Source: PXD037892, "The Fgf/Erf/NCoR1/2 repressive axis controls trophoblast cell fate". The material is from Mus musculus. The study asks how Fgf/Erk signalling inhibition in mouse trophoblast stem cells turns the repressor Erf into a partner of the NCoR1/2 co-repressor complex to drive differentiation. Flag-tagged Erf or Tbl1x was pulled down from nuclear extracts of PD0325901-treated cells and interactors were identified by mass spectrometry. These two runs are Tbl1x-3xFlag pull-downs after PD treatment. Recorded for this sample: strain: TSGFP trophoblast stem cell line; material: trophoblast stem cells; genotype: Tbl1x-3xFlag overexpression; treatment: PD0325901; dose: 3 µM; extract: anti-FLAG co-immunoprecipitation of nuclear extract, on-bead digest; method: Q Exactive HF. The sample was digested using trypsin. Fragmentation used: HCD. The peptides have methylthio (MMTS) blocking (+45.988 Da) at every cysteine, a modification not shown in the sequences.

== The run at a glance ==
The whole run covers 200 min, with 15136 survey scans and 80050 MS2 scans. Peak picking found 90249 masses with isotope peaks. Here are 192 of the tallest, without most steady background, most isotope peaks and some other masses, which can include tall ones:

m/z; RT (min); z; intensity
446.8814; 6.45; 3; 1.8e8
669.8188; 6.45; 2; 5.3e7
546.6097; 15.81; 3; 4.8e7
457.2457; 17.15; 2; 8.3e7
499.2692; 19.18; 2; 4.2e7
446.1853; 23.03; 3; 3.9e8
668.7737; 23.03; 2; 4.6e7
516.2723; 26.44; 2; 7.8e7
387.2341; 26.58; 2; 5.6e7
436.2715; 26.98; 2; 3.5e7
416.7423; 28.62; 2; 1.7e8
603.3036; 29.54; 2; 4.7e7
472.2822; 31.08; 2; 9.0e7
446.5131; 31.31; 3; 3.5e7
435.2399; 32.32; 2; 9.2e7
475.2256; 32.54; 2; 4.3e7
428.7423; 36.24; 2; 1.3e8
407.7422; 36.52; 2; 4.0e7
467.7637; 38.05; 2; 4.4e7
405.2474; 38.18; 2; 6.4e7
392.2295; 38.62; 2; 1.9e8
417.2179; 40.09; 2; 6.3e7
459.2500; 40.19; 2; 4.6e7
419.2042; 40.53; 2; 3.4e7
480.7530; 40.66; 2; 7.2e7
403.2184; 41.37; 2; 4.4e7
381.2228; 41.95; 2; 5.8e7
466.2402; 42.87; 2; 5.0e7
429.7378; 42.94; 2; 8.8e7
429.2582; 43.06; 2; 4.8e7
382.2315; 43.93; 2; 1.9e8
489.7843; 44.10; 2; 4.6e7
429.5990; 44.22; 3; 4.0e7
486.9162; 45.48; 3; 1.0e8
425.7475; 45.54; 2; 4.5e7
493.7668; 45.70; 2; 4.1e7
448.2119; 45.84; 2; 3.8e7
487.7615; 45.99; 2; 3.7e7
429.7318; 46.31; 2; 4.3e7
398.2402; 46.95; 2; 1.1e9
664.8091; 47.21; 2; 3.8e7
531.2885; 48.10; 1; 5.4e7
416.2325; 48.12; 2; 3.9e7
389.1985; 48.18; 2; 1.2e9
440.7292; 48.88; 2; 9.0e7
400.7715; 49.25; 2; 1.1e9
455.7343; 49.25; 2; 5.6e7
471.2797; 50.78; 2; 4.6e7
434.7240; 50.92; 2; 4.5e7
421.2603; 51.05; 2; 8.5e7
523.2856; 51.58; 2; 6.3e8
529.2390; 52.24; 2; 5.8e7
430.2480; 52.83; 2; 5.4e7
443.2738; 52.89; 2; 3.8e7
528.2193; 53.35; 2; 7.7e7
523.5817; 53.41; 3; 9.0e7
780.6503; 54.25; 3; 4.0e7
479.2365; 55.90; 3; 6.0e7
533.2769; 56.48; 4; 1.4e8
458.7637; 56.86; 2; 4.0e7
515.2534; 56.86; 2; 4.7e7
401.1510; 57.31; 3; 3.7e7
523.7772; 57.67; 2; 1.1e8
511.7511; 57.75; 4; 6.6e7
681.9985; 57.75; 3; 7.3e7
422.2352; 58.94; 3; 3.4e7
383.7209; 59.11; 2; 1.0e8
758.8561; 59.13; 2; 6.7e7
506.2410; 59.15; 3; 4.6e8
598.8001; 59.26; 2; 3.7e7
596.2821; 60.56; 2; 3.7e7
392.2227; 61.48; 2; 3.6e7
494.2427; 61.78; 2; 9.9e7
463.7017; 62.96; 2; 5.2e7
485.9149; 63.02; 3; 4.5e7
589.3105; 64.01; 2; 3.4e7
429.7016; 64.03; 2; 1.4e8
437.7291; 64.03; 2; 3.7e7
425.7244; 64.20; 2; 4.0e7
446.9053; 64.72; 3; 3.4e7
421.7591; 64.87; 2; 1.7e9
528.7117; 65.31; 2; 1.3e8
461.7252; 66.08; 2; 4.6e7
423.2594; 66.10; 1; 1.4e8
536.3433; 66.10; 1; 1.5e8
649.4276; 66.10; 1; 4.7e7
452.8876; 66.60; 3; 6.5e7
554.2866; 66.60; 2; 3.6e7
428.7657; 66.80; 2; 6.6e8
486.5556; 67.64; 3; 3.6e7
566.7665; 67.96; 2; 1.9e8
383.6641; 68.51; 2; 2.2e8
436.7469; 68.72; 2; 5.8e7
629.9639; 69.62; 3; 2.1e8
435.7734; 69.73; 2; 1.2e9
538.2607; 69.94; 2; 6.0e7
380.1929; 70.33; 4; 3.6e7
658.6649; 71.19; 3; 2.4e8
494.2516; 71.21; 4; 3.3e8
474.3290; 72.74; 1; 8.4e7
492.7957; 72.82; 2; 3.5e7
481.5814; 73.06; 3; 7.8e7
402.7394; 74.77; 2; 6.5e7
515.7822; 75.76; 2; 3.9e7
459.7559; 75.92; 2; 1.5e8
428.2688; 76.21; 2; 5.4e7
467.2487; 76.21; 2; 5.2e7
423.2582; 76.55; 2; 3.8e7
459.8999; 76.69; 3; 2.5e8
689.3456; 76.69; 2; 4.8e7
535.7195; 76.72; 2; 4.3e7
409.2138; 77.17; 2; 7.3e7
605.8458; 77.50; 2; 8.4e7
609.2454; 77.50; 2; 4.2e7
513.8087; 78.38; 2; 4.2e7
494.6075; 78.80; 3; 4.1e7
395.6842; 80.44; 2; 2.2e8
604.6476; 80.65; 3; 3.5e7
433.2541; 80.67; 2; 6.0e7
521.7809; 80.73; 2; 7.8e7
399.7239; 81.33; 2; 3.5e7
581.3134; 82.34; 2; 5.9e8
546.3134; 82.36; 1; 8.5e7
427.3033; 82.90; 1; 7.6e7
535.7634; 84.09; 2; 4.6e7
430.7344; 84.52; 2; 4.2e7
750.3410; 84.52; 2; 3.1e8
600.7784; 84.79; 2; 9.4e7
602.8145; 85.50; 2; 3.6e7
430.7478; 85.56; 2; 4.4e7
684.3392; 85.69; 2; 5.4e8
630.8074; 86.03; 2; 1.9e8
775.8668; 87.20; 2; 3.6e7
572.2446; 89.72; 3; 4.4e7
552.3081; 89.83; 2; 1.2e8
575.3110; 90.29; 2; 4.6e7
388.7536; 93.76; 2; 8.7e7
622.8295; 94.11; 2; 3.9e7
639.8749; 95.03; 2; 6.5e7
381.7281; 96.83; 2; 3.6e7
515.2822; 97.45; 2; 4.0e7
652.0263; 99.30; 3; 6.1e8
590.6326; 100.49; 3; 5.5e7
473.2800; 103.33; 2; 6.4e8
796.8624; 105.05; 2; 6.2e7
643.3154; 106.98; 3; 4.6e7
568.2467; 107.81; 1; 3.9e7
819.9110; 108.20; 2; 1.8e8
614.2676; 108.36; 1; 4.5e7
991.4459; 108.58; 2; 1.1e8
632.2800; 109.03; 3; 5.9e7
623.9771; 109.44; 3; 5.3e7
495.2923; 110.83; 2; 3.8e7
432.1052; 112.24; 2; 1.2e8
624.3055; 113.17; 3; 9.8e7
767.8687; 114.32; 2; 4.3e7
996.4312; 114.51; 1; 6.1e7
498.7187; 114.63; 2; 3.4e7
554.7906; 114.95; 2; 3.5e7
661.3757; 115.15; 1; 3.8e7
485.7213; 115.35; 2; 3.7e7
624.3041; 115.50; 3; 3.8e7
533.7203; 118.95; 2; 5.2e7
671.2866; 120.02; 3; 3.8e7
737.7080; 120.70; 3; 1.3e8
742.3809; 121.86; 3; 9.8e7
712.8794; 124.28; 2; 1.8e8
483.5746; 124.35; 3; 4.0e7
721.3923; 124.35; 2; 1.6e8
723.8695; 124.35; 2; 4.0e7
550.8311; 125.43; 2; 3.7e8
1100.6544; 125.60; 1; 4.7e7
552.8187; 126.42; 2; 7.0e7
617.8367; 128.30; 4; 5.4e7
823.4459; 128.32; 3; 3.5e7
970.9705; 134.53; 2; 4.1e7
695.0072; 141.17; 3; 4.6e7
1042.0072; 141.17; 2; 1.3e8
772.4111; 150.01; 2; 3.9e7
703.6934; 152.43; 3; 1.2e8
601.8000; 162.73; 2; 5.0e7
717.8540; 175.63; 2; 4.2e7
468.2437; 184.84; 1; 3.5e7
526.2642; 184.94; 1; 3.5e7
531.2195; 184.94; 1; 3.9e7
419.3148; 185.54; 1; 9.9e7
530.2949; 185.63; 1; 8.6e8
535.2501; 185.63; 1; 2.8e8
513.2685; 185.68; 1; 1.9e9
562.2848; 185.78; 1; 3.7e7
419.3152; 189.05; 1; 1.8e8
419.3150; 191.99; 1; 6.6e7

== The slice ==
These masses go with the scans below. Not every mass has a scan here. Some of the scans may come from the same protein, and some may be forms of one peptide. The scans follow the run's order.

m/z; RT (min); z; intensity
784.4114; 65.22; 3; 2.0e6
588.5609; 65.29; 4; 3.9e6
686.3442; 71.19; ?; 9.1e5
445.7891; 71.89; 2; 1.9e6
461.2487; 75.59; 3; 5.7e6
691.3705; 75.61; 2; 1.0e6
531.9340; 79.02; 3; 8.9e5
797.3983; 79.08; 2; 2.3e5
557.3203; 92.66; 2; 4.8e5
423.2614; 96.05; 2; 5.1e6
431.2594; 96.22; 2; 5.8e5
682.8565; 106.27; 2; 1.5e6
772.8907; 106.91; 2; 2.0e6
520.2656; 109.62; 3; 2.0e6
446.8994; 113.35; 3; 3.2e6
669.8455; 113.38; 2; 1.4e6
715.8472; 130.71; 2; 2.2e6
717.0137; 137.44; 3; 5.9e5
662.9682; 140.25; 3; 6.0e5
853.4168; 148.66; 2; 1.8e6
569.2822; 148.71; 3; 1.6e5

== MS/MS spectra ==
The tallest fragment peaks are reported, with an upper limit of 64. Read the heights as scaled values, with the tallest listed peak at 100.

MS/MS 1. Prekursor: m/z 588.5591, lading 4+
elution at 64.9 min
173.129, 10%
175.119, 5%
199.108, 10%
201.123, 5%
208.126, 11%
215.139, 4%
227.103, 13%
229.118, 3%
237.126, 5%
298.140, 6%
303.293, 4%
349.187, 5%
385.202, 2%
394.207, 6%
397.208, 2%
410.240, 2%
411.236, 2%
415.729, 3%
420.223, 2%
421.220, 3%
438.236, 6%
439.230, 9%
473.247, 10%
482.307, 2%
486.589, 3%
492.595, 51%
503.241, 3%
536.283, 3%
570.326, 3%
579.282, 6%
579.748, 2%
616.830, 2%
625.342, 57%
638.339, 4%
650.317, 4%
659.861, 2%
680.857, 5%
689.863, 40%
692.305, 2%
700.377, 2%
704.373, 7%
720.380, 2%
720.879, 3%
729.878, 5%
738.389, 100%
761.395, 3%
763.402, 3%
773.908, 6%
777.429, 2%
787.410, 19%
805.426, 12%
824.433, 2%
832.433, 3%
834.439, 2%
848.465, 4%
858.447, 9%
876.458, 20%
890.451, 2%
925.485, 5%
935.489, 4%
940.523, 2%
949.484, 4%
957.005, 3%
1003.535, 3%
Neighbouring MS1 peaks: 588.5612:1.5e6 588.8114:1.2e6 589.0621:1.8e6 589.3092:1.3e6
Call: SLTHPPATAPEAPRPQGGLPSNR (0.99)
Explained peaks: a2 173.13 | y1 175.12 | internal-PE-CO 199.11 | b2 201.12 | internal-LT 215.14 | internal-PE 227.10 | y4²⁺ 237.13 | internal-APE 298.14 | b8-H2O²⁺ 394.21 | a4 411.24 | b4-H2O 421.22 | internal-PPATA 438.24 | b4 439.23 | y4 473.25 | y14³⁺ 492.60 | b5 536.28 | y12-NH3²⁺ 616.83 | y12²⁺ 625.34 | y19³⁺ 638.34 | y13-H2O²⁺ 680.86 | y13²⁺ 689.86 | y7 700.38 | b7 704.37 | y14-NH3²⁺ 729.88 | y14²⁺ 738.39 | y15²⁺ 773.91 | a8 777.43 | b8-H2O 787.41 | b8 805.43 | y16²⁺ 824.43 | a9 848.47 | b9-H2O 858.45 | b9 876.46 | y9 925.49 | y19²⁺ 957.01
Likely co-fragmented peptide: EITALAPSTM(+15.99)K [z=2] - y5 579.28 | y6 650.32 | y7 763.40 | y8 834.44 | y9 935.49

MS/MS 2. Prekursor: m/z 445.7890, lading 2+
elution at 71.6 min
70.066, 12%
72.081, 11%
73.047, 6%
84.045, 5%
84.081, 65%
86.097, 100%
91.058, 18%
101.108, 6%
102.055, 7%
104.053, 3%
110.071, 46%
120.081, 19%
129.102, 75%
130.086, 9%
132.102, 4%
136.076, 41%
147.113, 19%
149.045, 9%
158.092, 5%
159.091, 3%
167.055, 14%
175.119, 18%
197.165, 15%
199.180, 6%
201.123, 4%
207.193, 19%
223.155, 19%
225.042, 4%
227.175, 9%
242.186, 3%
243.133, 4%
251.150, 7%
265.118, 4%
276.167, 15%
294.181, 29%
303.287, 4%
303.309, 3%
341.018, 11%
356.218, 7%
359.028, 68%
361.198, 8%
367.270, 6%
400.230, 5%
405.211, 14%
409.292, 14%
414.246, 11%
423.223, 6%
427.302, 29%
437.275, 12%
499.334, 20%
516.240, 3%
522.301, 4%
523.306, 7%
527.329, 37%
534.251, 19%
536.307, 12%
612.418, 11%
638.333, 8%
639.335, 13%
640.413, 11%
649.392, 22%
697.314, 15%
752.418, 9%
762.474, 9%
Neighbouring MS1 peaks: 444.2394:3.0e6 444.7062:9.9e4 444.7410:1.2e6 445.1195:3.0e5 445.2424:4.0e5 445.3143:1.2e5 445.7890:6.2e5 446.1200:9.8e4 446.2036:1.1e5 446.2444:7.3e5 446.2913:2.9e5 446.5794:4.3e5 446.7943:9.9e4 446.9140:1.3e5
Call: KIILEFK (0.99)
Explained peaks: E-H2O immonium 84.05 | K-NH3 immonium 84.08 | L/I immonium 86.10 | a1 101.11 | E immonium 102.06 | F immonium 120.08 | y1-H2O 129.10 | y1-NH3 130.09 | y1 147.11 | b2 242.19 | y2 294.18 | internal-ILE 356.22 | y3-H2O 405.21 | y3 423.22 | parent-NH3²⁺ 437.28 | y4 536.31 | y5 649.39 | y6 762.47
Likely co-fragmented peptide: RISGLIYEETR [z=3] - y1 175.12 | y2 276.17 | b4 414.25 | b5 527.33 | y4 534.25 | b6 640.41 | y5 697.31

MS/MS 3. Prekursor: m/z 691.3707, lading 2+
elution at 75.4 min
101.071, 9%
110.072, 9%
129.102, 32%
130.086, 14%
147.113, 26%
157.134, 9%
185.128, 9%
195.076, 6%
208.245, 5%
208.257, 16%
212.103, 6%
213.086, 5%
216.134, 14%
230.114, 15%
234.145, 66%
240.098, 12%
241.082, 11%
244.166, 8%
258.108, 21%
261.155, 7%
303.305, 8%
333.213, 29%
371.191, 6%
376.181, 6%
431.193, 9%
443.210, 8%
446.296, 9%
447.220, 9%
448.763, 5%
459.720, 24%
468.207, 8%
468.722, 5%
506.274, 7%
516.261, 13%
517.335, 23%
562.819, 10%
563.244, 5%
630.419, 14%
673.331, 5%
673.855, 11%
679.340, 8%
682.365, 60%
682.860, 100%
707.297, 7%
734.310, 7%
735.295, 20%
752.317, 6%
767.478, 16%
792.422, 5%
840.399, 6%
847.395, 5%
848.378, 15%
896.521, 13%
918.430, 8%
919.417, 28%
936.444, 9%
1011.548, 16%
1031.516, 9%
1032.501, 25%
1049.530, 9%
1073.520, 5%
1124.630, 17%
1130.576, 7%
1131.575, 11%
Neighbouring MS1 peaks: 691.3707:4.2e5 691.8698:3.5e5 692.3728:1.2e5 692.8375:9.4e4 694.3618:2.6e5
Call: QELDEHIAIVSK (0.99)
Explained peaks: a1 101.07 | H immonium 110.07 | y1-H2O 129.10 | y1-NH3 130.09 | y1 147.11 | internal-IA-CO 157.13 | internal-IA 185.13 | y2-H2O 216.13 | a2 230.11 | y2 234.15 | b2-H2O 240.10 | b2-NH3 241.08 | b2 258.11 | y3 333.21 | b3 371.19 | y4 446.30 | y8²⁺ 448.76 | b8-H2O²⁺ 459.72 | b4-H2O 468.21 | b8²⁺ 468.72 | y9²⁺ 506.27 | b9-H2O²⁺ 516.26 | y5 517.34 | y10²⁺ 562.82 | y6 630.42 | parent-H2O²⁺ 682.37 | parent-NH3²⁺ 682.86 | b6-H2O 734.31 | b6-NH3 735.30 | b6 752.32 | y7 767.48 | b7-H2O 847.40 | b7-NH3 848.38 | y8 896.52 | b8-H2O 918.43 | b8-NH3 919.42 | b8 936.44 | y9 1011.55 | b9-H2O 1031.52 | b9-NH3 1032.50 | b9 1049.53 | y10 1124.63 | b10-H2O 1130.58 | b10-NH3 1131.58

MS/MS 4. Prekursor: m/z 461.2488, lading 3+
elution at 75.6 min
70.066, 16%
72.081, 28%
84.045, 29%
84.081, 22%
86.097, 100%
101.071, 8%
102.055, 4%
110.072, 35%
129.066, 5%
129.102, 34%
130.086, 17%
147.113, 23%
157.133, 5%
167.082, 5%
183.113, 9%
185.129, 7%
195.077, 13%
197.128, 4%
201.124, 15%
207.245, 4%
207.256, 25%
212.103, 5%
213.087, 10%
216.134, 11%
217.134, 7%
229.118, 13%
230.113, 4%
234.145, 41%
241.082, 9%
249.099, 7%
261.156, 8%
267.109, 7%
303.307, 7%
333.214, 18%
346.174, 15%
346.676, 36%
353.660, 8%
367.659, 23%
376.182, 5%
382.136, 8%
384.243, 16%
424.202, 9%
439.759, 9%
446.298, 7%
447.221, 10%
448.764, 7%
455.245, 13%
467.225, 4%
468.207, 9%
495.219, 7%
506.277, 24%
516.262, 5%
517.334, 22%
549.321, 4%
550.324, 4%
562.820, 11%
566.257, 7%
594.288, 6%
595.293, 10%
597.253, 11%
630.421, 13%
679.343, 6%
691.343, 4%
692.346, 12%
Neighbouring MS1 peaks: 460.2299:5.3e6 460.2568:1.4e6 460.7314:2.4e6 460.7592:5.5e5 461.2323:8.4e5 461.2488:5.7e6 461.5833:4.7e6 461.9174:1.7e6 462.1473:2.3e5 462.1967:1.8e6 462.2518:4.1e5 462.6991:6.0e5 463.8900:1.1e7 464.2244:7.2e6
Same neutral mass as scan 3, in a different charge state and at about the same time. The peaks in common include scan 3's y2, y3, y4, y5, y6, y8²⁺, y9²⁺ and y10²⁺.
Call: QELDEHIAIVSK (0.99)
Explained peaks: V immonium 72.08 | E-H2O immonium 84.05 | K-NH3 immonium 84.08 | L/I immonium 86.10 | a1 101.07 | E immonium 102.06 | H immonium 110.07 | y1-H2O 129.10 | y1-NH3 130.09 | y1 147.11 | internal-IA-CO 157.13 | internal-IA 185.13 | y2-H2O 216.13 | a2 230.11 | y2 234.15 | b2-NH3 241.08 | internal-EH-H2O 249.10 | internal-EH 267.11 | y3 333.21 | b6-H2O²⁺ 367.66 | internal-DEH 382.14 | y7²⁺ 384.24 | b7-H2O²⁺ 424.20 | y8-H2O²⁺ 439.76 | y4 446.30 | y8²⁺ 448.76 | parent-H2O³⁺ 455.25 | b4-H2O 468.21 | internal-LDEH 495.22 | y9²⁺ 506.28 | b9-H2O²⁺ 516.26 | y5 517.33 | y10²⁺ 562.82 | b5-H2O 597.25 | y6 630.42
Likely co-fragmented peptide: LDPFADGGK [z=2] - b2 229.12 | y3 261.16 | y4 376.18 | y5 447.22 | y6 594.29 | y7 691.34

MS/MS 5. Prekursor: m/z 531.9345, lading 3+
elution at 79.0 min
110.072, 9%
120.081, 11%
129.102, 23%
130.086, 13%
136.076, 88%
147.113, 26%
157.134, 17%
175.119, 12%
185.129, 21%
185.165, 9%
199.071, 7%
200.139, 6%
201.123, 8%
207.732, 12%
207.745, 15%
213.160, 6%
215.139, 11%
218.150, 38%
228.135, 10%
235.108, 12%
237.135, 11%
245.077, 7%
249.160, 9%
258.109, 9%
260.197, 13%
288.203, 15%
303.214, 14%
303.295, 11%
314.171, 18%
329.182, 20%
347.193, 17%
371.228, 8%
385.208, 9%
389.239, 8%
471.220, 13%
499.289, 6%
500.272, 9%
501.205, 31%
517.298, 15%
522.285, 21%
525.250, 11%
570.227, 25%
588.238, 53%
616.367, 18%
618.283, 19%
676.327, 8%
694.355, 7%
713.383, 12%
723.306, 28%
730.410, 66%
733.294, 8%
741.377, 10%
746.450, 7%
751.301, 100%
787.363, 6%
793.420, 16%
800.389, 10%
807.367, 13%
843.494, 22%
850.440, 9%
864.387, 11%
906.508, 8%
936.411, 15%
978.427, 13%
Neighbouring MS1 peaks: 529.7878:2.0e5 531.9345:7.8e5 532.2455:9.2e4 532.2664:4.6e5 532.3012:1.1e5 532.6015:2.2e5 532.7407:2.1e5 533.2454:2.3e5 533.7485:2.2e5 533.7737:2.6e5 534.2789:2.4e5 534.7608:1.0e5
Call: RDNDSYINVQEIK (0.99)
Explained peaks: y1-H2O 129.10 | y1-NH3 130.09 | Y immonium 136.08 | y1 147.11 | internal-IN-CO 200.14 | internal-IN 228.14 | internal-QE 258.11 | y2 260.20 | y3-H2O 371.23 | y3 389.24 | internal-NVQE 471.22 | y4-H2O 499.29 | y4-NH3 500.27 | b4 501.21 | y4 517.30 | b5-H2O 570.23 | b5 588.24 | y5 616.37 | y6-NH3 713.38 | a6 723.31 | y6 730.41 | b6-H2O 733.29 | b6 751.30 | y7 843.49 | b7 864.39 | b8 978.43

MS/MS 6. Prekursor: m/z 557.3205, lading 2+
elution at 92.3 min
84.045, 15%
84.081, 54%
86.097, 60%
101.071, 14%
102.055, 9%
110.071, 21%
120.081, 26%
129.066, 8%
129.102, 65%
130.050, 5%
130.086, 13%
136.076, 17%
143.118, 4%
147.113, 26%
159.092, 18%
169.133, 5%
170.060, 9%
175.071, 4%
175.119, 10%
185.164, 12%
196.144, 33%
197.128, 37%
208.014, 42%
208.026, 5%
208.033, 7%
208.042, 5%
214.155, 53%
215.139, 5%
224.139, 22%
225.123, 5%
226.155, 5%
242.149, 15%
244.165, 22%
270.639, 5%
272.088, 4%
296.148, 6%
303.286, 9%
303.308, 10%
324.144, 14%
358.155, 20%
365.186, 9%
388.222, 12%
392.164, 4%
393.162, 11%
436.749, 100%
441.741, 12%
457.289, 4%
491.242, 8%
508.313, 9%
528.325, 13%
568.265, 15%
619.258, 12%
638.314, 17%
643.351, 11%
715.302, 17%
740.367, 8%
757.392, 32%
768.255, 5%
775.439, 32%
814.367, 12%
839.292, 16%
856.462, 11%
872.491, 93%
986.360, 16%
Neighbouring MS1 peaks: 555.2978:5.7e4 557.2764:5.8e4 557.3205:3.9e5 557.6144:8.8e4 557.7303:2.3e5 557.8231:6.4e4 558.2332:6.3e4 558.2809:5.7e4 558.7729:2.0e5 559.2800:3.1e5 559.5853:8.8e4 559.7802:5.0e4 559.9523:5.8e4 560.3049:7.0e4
Call: QLPPTVISMK (0.90)
Explained peaks: Q-NH3 immonium 84.05 | K-NH3 immonium 84.08 | L/I immonium 86.10 | a1 101.07 | y1-H2O 129.10 | y1-NH3 130.09 | y1 147.11 | a2 214.16 | b2-H2O 224.14 | b2-NH3 225.12 | b2 242.15 | y3 365.19 | y7²⁺ 388.22 | y8²⁺ 436.75 | internal-PPTVI 508.31 | y7 775.44 | y8 872.49
Likely co-fragmented peptide: HWPFM(+15.99)VVNDAGRPK [z=3] - y2 244.17 | b2 324.14 | y4 457.29 | y5 528.33 | b4 568.27 | y6 643.35 | b5 715.30 | y7 757.39 | b6 814.37 | y8 856.46

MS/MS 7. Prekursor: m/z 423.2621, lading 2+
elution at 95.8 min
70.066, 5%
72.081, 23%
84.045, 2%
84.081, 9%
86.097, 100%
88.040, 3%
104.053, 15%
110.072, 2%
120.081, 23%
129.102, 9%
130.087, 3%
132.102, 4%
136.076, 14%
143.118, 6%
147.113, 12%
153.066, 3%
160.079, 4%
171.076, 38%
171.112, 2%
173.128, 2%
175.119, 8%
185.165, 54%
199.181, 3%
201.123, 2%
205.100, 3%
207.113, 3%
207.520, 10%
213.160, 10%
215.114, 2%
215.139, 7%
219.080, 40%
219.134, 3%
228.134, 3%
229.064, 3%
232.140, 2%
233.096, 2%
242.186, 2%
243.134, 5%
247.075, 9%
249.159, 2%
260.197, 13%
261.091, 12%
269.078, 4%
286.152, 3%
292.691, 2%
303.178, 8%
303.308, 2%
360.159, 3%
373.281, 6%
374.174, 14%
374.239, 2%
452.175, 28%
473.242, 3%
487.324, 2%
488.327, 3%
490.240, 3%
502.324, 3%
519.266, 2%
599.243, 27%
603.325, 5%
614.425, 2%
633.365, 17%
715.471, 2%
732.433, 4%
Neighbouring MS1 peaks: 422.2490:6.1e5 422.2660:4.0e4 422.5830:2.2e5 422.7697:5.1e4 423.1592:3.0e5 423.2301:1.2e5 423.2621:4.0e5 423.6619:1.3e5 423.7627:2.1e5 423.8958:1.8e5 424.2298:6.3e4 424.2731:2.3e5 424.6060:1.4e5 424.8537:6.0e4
Call: LVMEIIK (0.99)
Explained peaks: V immonium 72.08 | E-H2O immonium 84.05 | K-NH3 immonium 84.08 | L/I immonium 86.10 | M immonium 104.05 | y1-H2O 129.10 | y1-NH3 130.09 | y1 147.11 | a2 185.17 | b2 213.16 | internal-EI-CO 215.14 | internal-ME-CO 233.10 | y2-H2O 242.19 | internal-EI 243.13 | y2 260.20 | internal-ME 261.09 | internal-VME 360.16 | y3 373.28 | internal-MEI 374.17 | b4 473.24 | y4 502.32 | y5 633.37 | y6 732.43

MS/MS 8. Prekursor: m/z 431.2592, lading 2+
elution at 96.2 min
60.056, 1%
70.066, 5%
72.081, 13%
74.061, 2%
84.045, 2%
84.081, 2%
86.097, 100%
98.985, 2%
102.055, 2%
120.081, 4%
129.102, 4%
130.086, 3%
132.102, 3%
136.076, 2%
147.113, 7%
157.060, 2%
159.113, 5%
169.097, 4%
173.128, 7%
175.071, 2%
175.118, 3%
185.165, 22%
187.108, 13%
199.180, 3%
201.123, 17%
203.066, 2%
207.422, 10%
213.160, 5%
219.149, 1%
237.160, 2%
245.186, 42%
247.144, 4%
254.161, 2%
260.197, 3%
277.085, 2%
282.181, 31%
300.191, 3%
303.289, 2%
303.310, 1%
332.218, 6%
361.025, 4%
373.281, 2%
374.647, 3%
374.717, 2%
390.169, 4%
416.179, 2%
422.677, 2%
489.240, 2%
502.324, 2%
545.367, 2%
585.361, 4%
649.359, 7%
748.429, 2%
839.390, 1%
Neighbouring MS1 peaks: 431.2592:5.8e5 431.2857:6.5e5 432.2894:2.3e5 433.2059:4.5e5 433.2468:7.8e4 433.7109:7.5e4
Compared with scan 7, this peptide measures about 15.99 Da heavier. Shared peaks include that scan's b2, y1, y2, y3 and y4. Moved by the same mass: scan 7's b4 to 489.24, y5 to 649.36, y6 to 748.43.
Call: LVM(+15.99)EIIK (0.99)
Explained peaks: V immonium 72.08 | E-H2O immonium 84.05 | K-NH3 immonium 84.08 | L/I immonium 86.10 | E immonium 102.06 | y1-H2O 129.10 | y1-NH3 130.09 | y1 147.11 | a2 185.17 | b2 213.16 | y2 260.20 | internal-M(+15.99)E 277.09 | y3 373.28 | y6²⁺ 374.72 | internal-M(+15.99)EI 390.17 | b4 489.24 | y4 502.32 | y5-CH4SO 585.36 | y5 649.36 | y6 748.43

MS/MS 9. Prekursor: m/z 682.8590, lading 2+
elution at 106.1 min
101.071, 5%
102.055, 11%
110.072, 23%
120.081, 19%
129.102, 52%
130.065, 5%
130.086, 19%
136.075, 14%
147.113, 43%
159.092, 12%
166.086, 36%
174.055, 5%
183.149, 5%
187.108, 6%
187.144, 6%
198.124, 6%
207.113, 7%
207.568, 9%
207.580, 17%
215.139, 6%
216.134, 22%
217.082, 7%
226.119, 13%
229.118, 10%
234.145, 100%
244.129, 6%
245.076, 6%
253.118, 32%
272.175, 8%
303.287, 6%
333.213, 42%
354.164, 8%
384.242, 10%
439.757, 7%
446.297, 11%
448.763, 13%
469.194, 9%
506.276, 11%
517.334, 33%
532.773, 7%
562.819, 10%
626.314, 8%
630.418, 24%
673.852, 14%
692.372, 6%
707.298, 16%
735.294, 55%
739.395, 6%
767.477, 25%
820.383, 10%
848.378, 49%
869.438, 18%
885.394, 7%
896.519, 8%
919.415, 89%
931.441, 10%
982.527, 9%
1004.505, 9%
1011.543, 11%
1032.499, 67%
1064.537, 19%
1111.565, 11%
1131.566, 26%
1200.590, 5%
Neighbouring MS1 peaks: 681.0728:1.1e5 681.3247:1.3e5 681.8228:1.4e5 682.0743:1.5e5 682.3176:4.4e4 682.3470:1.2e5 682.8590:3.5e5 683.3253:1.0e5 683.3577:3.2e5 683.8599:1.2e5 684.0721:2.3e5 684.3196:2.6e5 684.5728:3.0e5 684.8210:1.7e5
Compared with scan 4, the neutral mass is about 17.02 Da lighter. Shared peaks include that scan's y3, y4, y5, y6, y7²⁺, y8²⁺, y9²⁺ and y10²⁺.
Call: (-17.03)-QELDEHIAIVSK (0.99)
Explained peaks: Q immonium 101.07 | E immonium 102.06 | H immonium 110.07 | y1-H2O 129.10 | y1-NH3 130.09 | y1 147.11 | internal-VS 187.11 | y2-H2O 216.13 | internal-DE-CO 217.08 | internal-LD 229.12 | y2 234.15 | internal-DE 245.08 | y3 333.21 | b3 354.16 | y7²⁺ 384.24 | y8-H2O²⁺ 439.76 | y4 446.30 | y8²⁺ 448.76 | b4 469.19 | y9²⁺ 506.28 | y5 517.33 | y10²⁺ 562.82 | y6 630.42 | parent-H2O²⁺ 673.85 | a6 707.30 | b6 735.29 | y7 767.48 | a7 820.38 | b7 848.38 | y8 896.52 | b8 919.42 | a9 1004.51 | y9 1011.54 | b9 1032.50 | b10 1131.57 | b11-H2O 1200.59

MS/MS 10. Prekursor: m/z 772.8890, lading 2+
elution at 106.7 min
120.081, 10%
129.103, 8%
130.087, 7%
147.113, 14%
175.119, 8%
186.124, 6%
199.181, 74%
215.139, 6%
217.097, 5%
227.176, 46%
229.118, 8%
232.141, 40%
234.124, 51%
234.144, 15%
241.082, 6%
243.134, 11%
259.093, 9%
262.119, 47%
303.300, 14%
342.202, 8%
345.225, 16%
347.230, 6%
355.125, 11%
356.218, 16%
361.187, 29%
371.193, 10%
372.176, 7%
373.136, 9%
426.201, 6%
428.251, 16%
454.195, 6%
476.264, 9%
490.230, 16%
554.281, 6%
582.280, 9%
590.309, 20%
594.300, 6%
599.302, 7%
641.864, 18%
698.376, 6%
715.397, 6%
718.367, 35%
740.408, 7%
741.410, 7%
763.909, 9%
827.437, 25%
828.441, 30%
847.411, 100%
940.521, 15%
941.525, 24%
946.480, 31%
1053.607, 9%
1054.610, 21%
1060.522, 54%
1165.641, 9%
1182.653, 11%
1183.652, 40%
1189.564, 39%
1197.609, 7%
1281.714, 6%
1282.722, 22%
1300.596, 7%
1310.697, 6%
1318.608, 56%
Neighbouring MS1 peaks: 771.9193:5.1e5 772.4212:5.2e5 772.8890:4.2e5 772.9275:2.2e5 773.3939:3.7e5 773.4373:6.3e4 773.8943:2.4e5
Call: LLEENVEQNMIGR (0.99)
Explained peaks: y1 175.12 | a2 199.18 | internal-LE-CO 215.14 | b2 227.18 | internal-VE 229.12 | y2 232.14 | internal-EE-H2O 241.08 | internal-LE 243.13 | internal-EE 259.09 | y3 345.23 | internal-EEN-H2O 355.13 | b3 356.22 | internal-LEE 372.18 | internal-EEN 373.14 | y4 476.26 | b5-NH3 582.28 | y5 590.31 | b5 599.30 | b6 698.38 | y6 718.37 | y7 847.41 | y8 946.48 | y9 1060.52 | y10 1189.56 | y11-H2O 1300.60 | y11 1318.61
Likely co-fragmented peptide: NFVELISHQQLSK [z=2] - y1 147.11 | y2 234.14 | b2 262.12 | y3 347.23 | b3 361.19 | b4 490.23 | y6 740.41 | y7 827.44 | y8 940.52 | y9 1053.61 | y10 1182.65 | y11 1281.71

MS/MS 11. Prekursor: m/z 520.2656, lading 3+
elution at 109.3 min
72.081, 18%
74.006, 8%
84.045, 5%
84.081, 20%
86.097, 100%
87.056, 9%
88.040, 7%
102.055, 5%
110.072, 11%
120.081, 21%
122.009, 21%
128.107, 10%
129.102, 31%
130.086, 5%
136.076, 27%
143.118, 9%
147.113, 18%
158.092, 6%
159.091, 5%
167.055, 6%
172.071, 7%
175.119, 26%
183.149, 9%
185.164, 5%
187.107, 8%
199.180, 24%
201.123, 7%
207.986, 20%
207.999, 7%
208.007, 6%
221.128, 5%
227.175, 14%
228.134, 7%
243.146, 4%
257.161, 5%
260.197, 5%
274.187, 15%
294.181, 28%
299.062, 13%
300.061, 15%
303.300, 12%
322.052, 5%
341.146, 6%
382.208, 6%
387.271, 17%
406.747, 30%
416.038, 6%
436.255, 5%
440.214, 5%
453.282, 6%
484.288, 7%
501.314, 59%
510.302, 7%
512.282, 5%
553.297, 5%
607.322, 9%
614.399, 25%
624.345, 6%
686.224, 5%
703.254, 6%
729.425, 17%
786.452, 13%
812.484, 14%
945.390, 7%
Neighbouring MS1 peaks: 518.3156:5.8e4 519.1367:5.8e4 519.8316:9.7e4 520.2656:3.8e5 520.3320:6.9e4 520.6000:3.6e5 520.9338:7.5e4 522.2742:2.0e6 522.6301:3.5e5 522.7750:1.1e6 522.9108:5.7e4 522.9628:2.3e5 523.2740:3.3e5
Call: KNPLGNCGDINLVR (0.99)
Explained peaks: V immonium 72.08 | K-NH3 immonium 84.08 | L/I immonium 86.10 | N immonium 87.06 | D immonium 88.04 | y1-NH3 158.09 | internal-GN 172.07 | y1 175.12 | internal-IN 228.13 | b2 243.15 | y2-NH3 257.16 | y2 274.19 | internal-CGD 322.05 | internal-NPLG 382.21 | y3 387.27 | b4-NH3 436.26 | b4 453.28 | y4-NH3 484.29 | y4 501.31 | b5 510.30 | b6-NH3 607.32 | y5 614.40 | b6 624.35 | y6 729.43 | y7 786.45 | b9 945.39

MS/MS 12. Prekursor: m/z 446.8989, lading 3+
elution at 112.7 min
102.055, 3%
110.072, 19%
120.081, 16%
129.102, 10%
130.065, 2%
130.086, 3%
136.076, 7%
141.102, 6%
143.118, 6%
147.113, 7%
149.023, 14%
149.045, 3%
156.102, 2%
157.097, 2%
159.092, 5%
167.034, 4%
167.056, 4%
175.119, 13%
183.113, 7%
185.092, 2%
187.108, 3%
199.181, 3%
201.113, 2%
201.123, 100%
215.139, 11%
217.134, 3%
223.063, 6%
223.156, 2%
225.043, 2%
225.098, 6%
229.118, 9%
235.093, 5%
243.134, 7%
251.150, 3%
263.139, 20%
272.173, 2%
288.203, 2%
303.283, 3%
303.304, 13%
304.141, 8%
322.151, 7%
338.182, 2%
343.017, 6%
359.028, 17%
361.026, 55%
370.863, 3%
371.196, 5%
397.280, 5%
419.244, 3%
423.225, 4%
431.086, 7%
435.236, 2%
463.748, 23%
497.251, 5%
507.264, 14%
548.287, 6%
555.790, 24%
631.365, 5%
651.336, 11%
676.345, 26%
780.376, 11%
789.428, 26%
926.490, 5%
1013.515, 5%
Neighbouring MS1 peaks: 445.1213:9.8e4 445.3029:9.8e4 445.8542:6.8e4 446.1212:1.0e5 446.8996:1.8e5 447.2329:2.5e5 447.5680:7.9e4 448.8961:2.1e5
Call: DLPSHIQEMLR (0.99)
Explained peaks: E immonium 102.06 | H immonium 110.07 | internal-PS-CO 157.10 | y1 175.12 | internal-PS 185.09 | a2 201.12 | internal-HI-CO 223.16 | internal-SH 225.10 | b2 229.12 | internal-HI 251.15 | y2 288.20 | internal-PSH-H2O 304.14 | internal-PSH 322.15 | internal-SHI 338.18 | y9³⁺ 370.86 | y3 419.24 | internal-LPSH 435.24 | y7²⁺ 463.75 | y8²⁺ 507.26 | y4 548.29 | y9²⁺ 555.79 | y5 676.35 | y6 789.43 | y7 926.49 | y8 1013.52

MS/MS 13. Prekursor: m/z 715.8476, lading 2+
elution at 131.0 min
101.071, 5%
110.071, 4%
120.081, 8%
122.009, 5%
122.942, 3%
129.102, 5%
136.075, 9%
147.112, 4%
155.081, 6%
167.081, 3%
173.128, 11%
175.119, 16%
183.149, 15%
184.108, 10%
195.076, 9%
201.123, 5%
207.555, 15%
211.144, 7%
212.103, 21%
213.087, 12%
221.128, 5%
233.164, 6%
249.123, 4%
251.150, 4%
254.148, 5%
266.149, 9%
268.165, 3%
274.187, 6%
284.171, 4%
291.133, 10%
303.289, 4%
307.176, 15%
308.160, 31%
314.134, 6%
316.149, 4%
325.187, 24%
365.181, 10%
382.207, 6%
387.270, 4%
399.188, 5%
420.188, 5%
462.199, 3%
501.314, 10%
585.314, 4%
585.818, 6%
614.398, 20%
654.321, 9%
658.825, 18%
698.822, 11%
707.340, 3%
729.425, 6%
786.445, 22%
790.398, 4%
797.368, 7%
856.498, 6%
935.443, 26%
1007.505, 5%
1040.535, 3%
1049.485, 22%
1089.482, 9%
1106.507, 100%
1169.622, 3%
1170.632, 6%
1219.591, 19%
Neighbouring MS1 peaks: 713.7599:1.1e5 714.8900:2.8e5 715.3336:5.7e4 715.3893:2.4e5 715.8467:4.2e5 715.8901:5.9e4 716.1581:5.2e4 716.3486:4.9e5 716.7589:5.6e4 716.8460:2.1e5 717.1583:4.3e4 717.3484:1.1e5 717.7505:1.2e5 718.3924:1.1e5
Against scan 11, this peptide measures about 128.09 Da lighter. Shared peaks include scan 11's y1, y2, y3, y4, y5, y6 and y7. Moved by the same mass: that scan's b4 to 325.19 (b3 here), b5 to 382.21 (b4 here).
Call: NPLGNCGDINLVR (0.99)
Explained peaks: y1 175.12 | internal-PL-CO 183.15 | a2 184.11 | b2-NH3 195.08 | internal-PL 211.14 | b2 212.10 | internal-PLG 268.17 | y2 274.19 | b3-H2O 307.18 | b3-NH3 308.16 | b3 325.19 | b4-NH3 365.18 | b4 382.21 | y3 387.27 | y4 501.31 | y5 614.40 | y12²⁺ 658.83 | parent-NH3²⁺ 707.34 | y6 729.43 | y7 786.45 | y8 935.44 | y9 1049.49 | y10-NH3 1089.48 | y10 1106.51 | y11 1219.59

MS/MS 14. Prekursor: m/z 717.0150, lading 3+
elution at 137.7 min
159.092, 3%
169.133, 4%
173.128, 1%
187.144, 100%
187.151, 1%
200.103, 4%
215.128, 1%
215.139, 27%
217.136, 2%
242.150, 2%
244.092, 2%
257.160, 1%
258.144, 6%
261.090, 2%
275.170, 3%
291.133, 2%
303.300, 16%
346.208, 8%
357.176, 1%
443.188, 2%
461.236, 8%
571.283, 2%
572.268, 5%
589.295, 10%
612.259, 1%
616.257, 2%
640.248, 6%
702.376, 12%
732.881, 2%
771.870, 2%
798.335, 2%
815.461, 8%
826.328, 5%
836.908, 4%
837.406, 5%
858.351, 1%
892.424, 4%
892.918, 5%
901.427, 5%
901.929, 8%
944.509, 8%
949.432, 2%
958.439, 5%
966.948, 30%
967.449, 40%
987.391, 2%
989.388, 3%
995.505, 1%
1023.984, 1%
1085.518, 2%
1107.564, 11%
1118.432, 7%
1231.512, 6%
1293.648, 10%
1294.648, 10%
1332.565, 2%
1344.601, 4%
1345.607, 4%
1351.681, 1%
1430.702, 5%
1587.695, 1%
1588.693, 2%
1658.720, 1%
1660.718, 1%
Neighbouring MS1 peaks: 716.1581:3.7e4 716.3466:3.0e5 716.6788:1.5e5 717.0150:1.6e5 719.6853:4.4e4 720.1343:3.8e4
Call: TLMENQHWYELIQDAQK selected as M+2 (0.99)
Explained peaks: W immonium 159.09 | a2 187.14 | internal-AQ 200.10 | b2 215.14 | internal-IQ 242.15 | internal-EN 244.09 | y2-H2O 257.16 | y2-NH3 258.14 | internal-ME 261.09 | y2 275.17 | y3 346.21 | internal-IQD 357.18 | internal-QDAQ 443.19 | y4 461.24 | y5-H2O 571.28 | y5-NH3 572.27 | y5 589.30 | y6 702.38 | y7 815.46 | y13²⁺ 836.91 | y13²⁺ 13C 837.41 | y8 944.51 | y15-NH3²⁺ 958.44 | y15²⁺ 966.95 | y15²⁺ 13C 967.45 | y9 1107.56 | y10 1293.65 | y10 13C 1294.65 | b10 1332.57 | y11 1430.70

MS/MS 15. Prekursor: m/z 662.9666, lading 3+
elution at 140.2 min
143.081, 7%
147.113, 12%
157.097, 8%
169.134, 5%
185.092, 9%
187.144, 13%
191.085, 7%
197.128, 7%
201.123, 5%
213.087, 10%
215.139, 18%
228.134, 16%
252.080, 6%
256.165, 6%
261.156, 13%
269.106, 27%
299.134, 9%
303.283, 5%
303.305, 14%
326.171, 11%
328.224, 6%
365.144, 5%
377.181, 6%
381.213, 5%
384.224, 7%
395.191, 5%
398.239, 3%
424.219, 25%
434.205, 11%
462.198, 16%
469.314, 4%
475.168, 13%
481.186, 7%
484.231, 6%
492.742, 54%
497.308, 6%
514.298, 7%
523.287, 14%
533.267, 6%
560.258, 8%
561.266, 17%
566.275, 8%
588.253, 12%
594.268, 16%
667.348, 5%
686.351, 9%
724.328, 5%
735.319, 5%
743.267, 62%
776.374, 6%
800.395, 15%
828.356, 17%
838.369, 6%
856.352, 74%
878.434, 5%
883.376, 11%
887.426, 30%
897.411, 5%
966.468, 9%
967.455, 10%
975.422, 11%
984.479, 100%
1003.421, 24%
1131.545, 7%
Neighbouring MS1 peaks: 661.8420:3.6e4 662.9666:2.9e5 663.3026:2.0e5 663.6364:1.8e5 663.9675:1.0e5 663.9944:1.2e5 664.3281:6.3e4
Call: MHPDICLFPSNYVYNK (0.99)
Explained peaks: y1 147.11 | internal-PS-CO 157.10 | internal-PS 185.09 | internal-PD 213.09 | y2 261.16 | b2 269.11 | internal-PSN 299.13 | internal-PDI 326.17 | internal-SNY 365.14 | internal-NYV 377.18 | y3 424.22 | internal-PSNY 462.20 | internal-PDIC 475.17 | b4 481.19 | y8-NH3²⁺ 484.23 | y8²⁺ 492.74 | y4 523.29 | internal-PSNYV 561.27 | y9²⁺ 566.28 | internal-PDICL 588.25 | b5 594.27 | y5 686.35 | internal-PSNYVY 724.33 | internal-PDICLF 735.32 | b6 743.27 | y6 800.40 | a7 828.36 | b7 856.35 | y7 887.43 | y8-H2O 966.47 | y8-NH3 967.46 | a8 975.42 | y8 984.48 | b8 1003.42 | y9 1131.55

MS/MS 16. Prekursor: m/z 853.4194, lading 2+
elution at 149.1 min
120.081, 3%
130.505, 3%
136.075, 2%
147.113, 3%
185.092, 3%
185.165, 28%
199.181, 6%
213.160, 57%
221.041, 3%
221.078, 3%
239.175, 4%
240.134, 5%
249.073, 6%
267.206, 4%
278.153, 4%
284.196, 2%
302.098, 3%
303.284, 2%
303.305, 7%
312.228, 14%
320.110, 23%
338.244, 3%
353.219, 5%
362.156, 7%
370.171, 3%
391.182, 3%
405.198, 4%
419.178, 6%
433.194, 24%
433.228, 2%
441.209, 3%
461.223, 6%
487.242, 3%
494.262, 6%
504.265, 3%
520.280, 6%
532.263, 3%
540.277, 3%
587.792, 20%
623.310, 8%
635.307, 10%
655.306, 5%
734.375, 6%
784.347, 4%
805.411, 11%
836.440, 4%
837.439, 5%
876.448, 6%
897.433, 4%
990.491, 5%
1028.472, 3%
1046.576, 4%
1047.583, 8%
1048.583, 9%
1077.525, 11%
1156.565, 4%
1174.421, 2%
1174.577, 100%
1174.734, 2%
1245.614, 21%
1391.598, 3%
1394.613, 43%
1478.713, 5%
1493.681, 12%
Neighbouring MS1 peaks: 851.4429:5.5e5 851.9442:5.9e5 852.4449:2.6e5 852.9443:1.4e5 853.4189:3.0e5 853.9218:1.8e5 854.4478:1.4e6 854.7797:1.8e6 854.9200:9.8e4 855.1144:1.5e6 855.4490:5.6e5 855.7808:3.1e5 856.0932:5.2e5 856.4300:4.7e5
Call: VLVCAPSNAAVDELMK (0.99)
Explained peaks: y1 147.11 | internal-PS 185.09 | a2 185.17 | b2 213.16 | internal-CA 221.04 | internal-VC-CO 221.08 | internal-VC 249.07 | y2 278.15 | b3 312.23 | internal-VCA 320.11 | internal-LVC 362.16 | internal-APSN 370.17 | internal-LVCA 433.19 | a4 433.23 | internal-PSNAA 441.21 | b4 461.22 | y9-NH3²⁺ 487.24 | a5 504.27 | y4 520.28 | b5 532.26 | internal-PSNAAV 540.28 | y11²⁺ 587.79 | y12²⁺ 623.31 | y5 635.31 | y6 734.38 | y7 805.41 | y8 876.45 | y9 990.49 | y10 1077.53 | y11-H2O 1156.57 | y11 1174.58 | y12 1245.61 | y13 1394.61 | y14 1493.68

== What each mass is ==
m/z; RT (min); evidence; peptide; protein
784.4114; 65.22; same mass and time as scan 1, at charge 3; SLTHPPATAPEAPRPQGGLPSNR; Setx
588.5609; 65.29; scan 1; SLTHPPATAPEAPRPQGGLPSNR; Setx
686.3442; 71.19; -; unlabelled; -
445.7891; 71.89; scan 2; KIILEFK; Setx
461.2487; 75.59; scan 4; QELDEHIAIVSK; Setx
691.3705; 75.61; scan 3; QELDEHIAIVSK; Setx
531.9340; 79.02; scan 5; RDNDSYINVQEIK; Setx
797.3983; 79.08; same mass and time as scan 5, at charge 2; RDNDSYINVQEIK; Setx
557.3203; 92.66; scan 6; QLPPTVISMK; Setx
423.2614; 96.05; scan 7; LVMEIIK; Setx
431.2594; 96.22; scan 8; LVM(+15.99)EIIK; Setx
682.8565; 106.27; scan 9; (-17.03)-QELDEHIAIVSK; Setx
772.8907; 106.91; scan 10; LLEENVEQNMIGR; Setx
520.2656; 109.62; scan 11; KNPLGNCGDINLVR; Setx
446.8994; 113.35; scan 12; DLPSHIQEMLR; Setx
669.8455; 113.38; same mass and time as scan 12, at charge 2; DLPSHIQEMLR; Setx
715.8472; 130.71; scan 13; NPLGNCGDINLVR; Setx
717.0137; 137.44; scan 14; TLMENQHWYELIQDAQK selected as M+2; Setx
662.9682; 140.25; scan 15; MHPDICLFPSNYVYNK; Setx
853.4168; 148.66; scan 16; VLVCAPSNAAVDELMK; Setx
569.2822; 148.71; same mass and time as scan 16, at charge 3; VLVCAPSNAAVDELMK; Setx

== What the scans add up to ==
- Scans 1, 2, 3, 4, 5, 6, 7, 8, 9, 10, 11, 12, 13, 14, 15 and 16: 13 peptides of Probable helicase senataxin (Setx, A2AKX3). These scans cover residues 1979-2001, 2008-2021, 2048-2058, 2086-2097, 2186-2195, 2212-2224, 2236-2251, 2285-2304, 2403-2419 and 2448-2470 of its 2646 residues.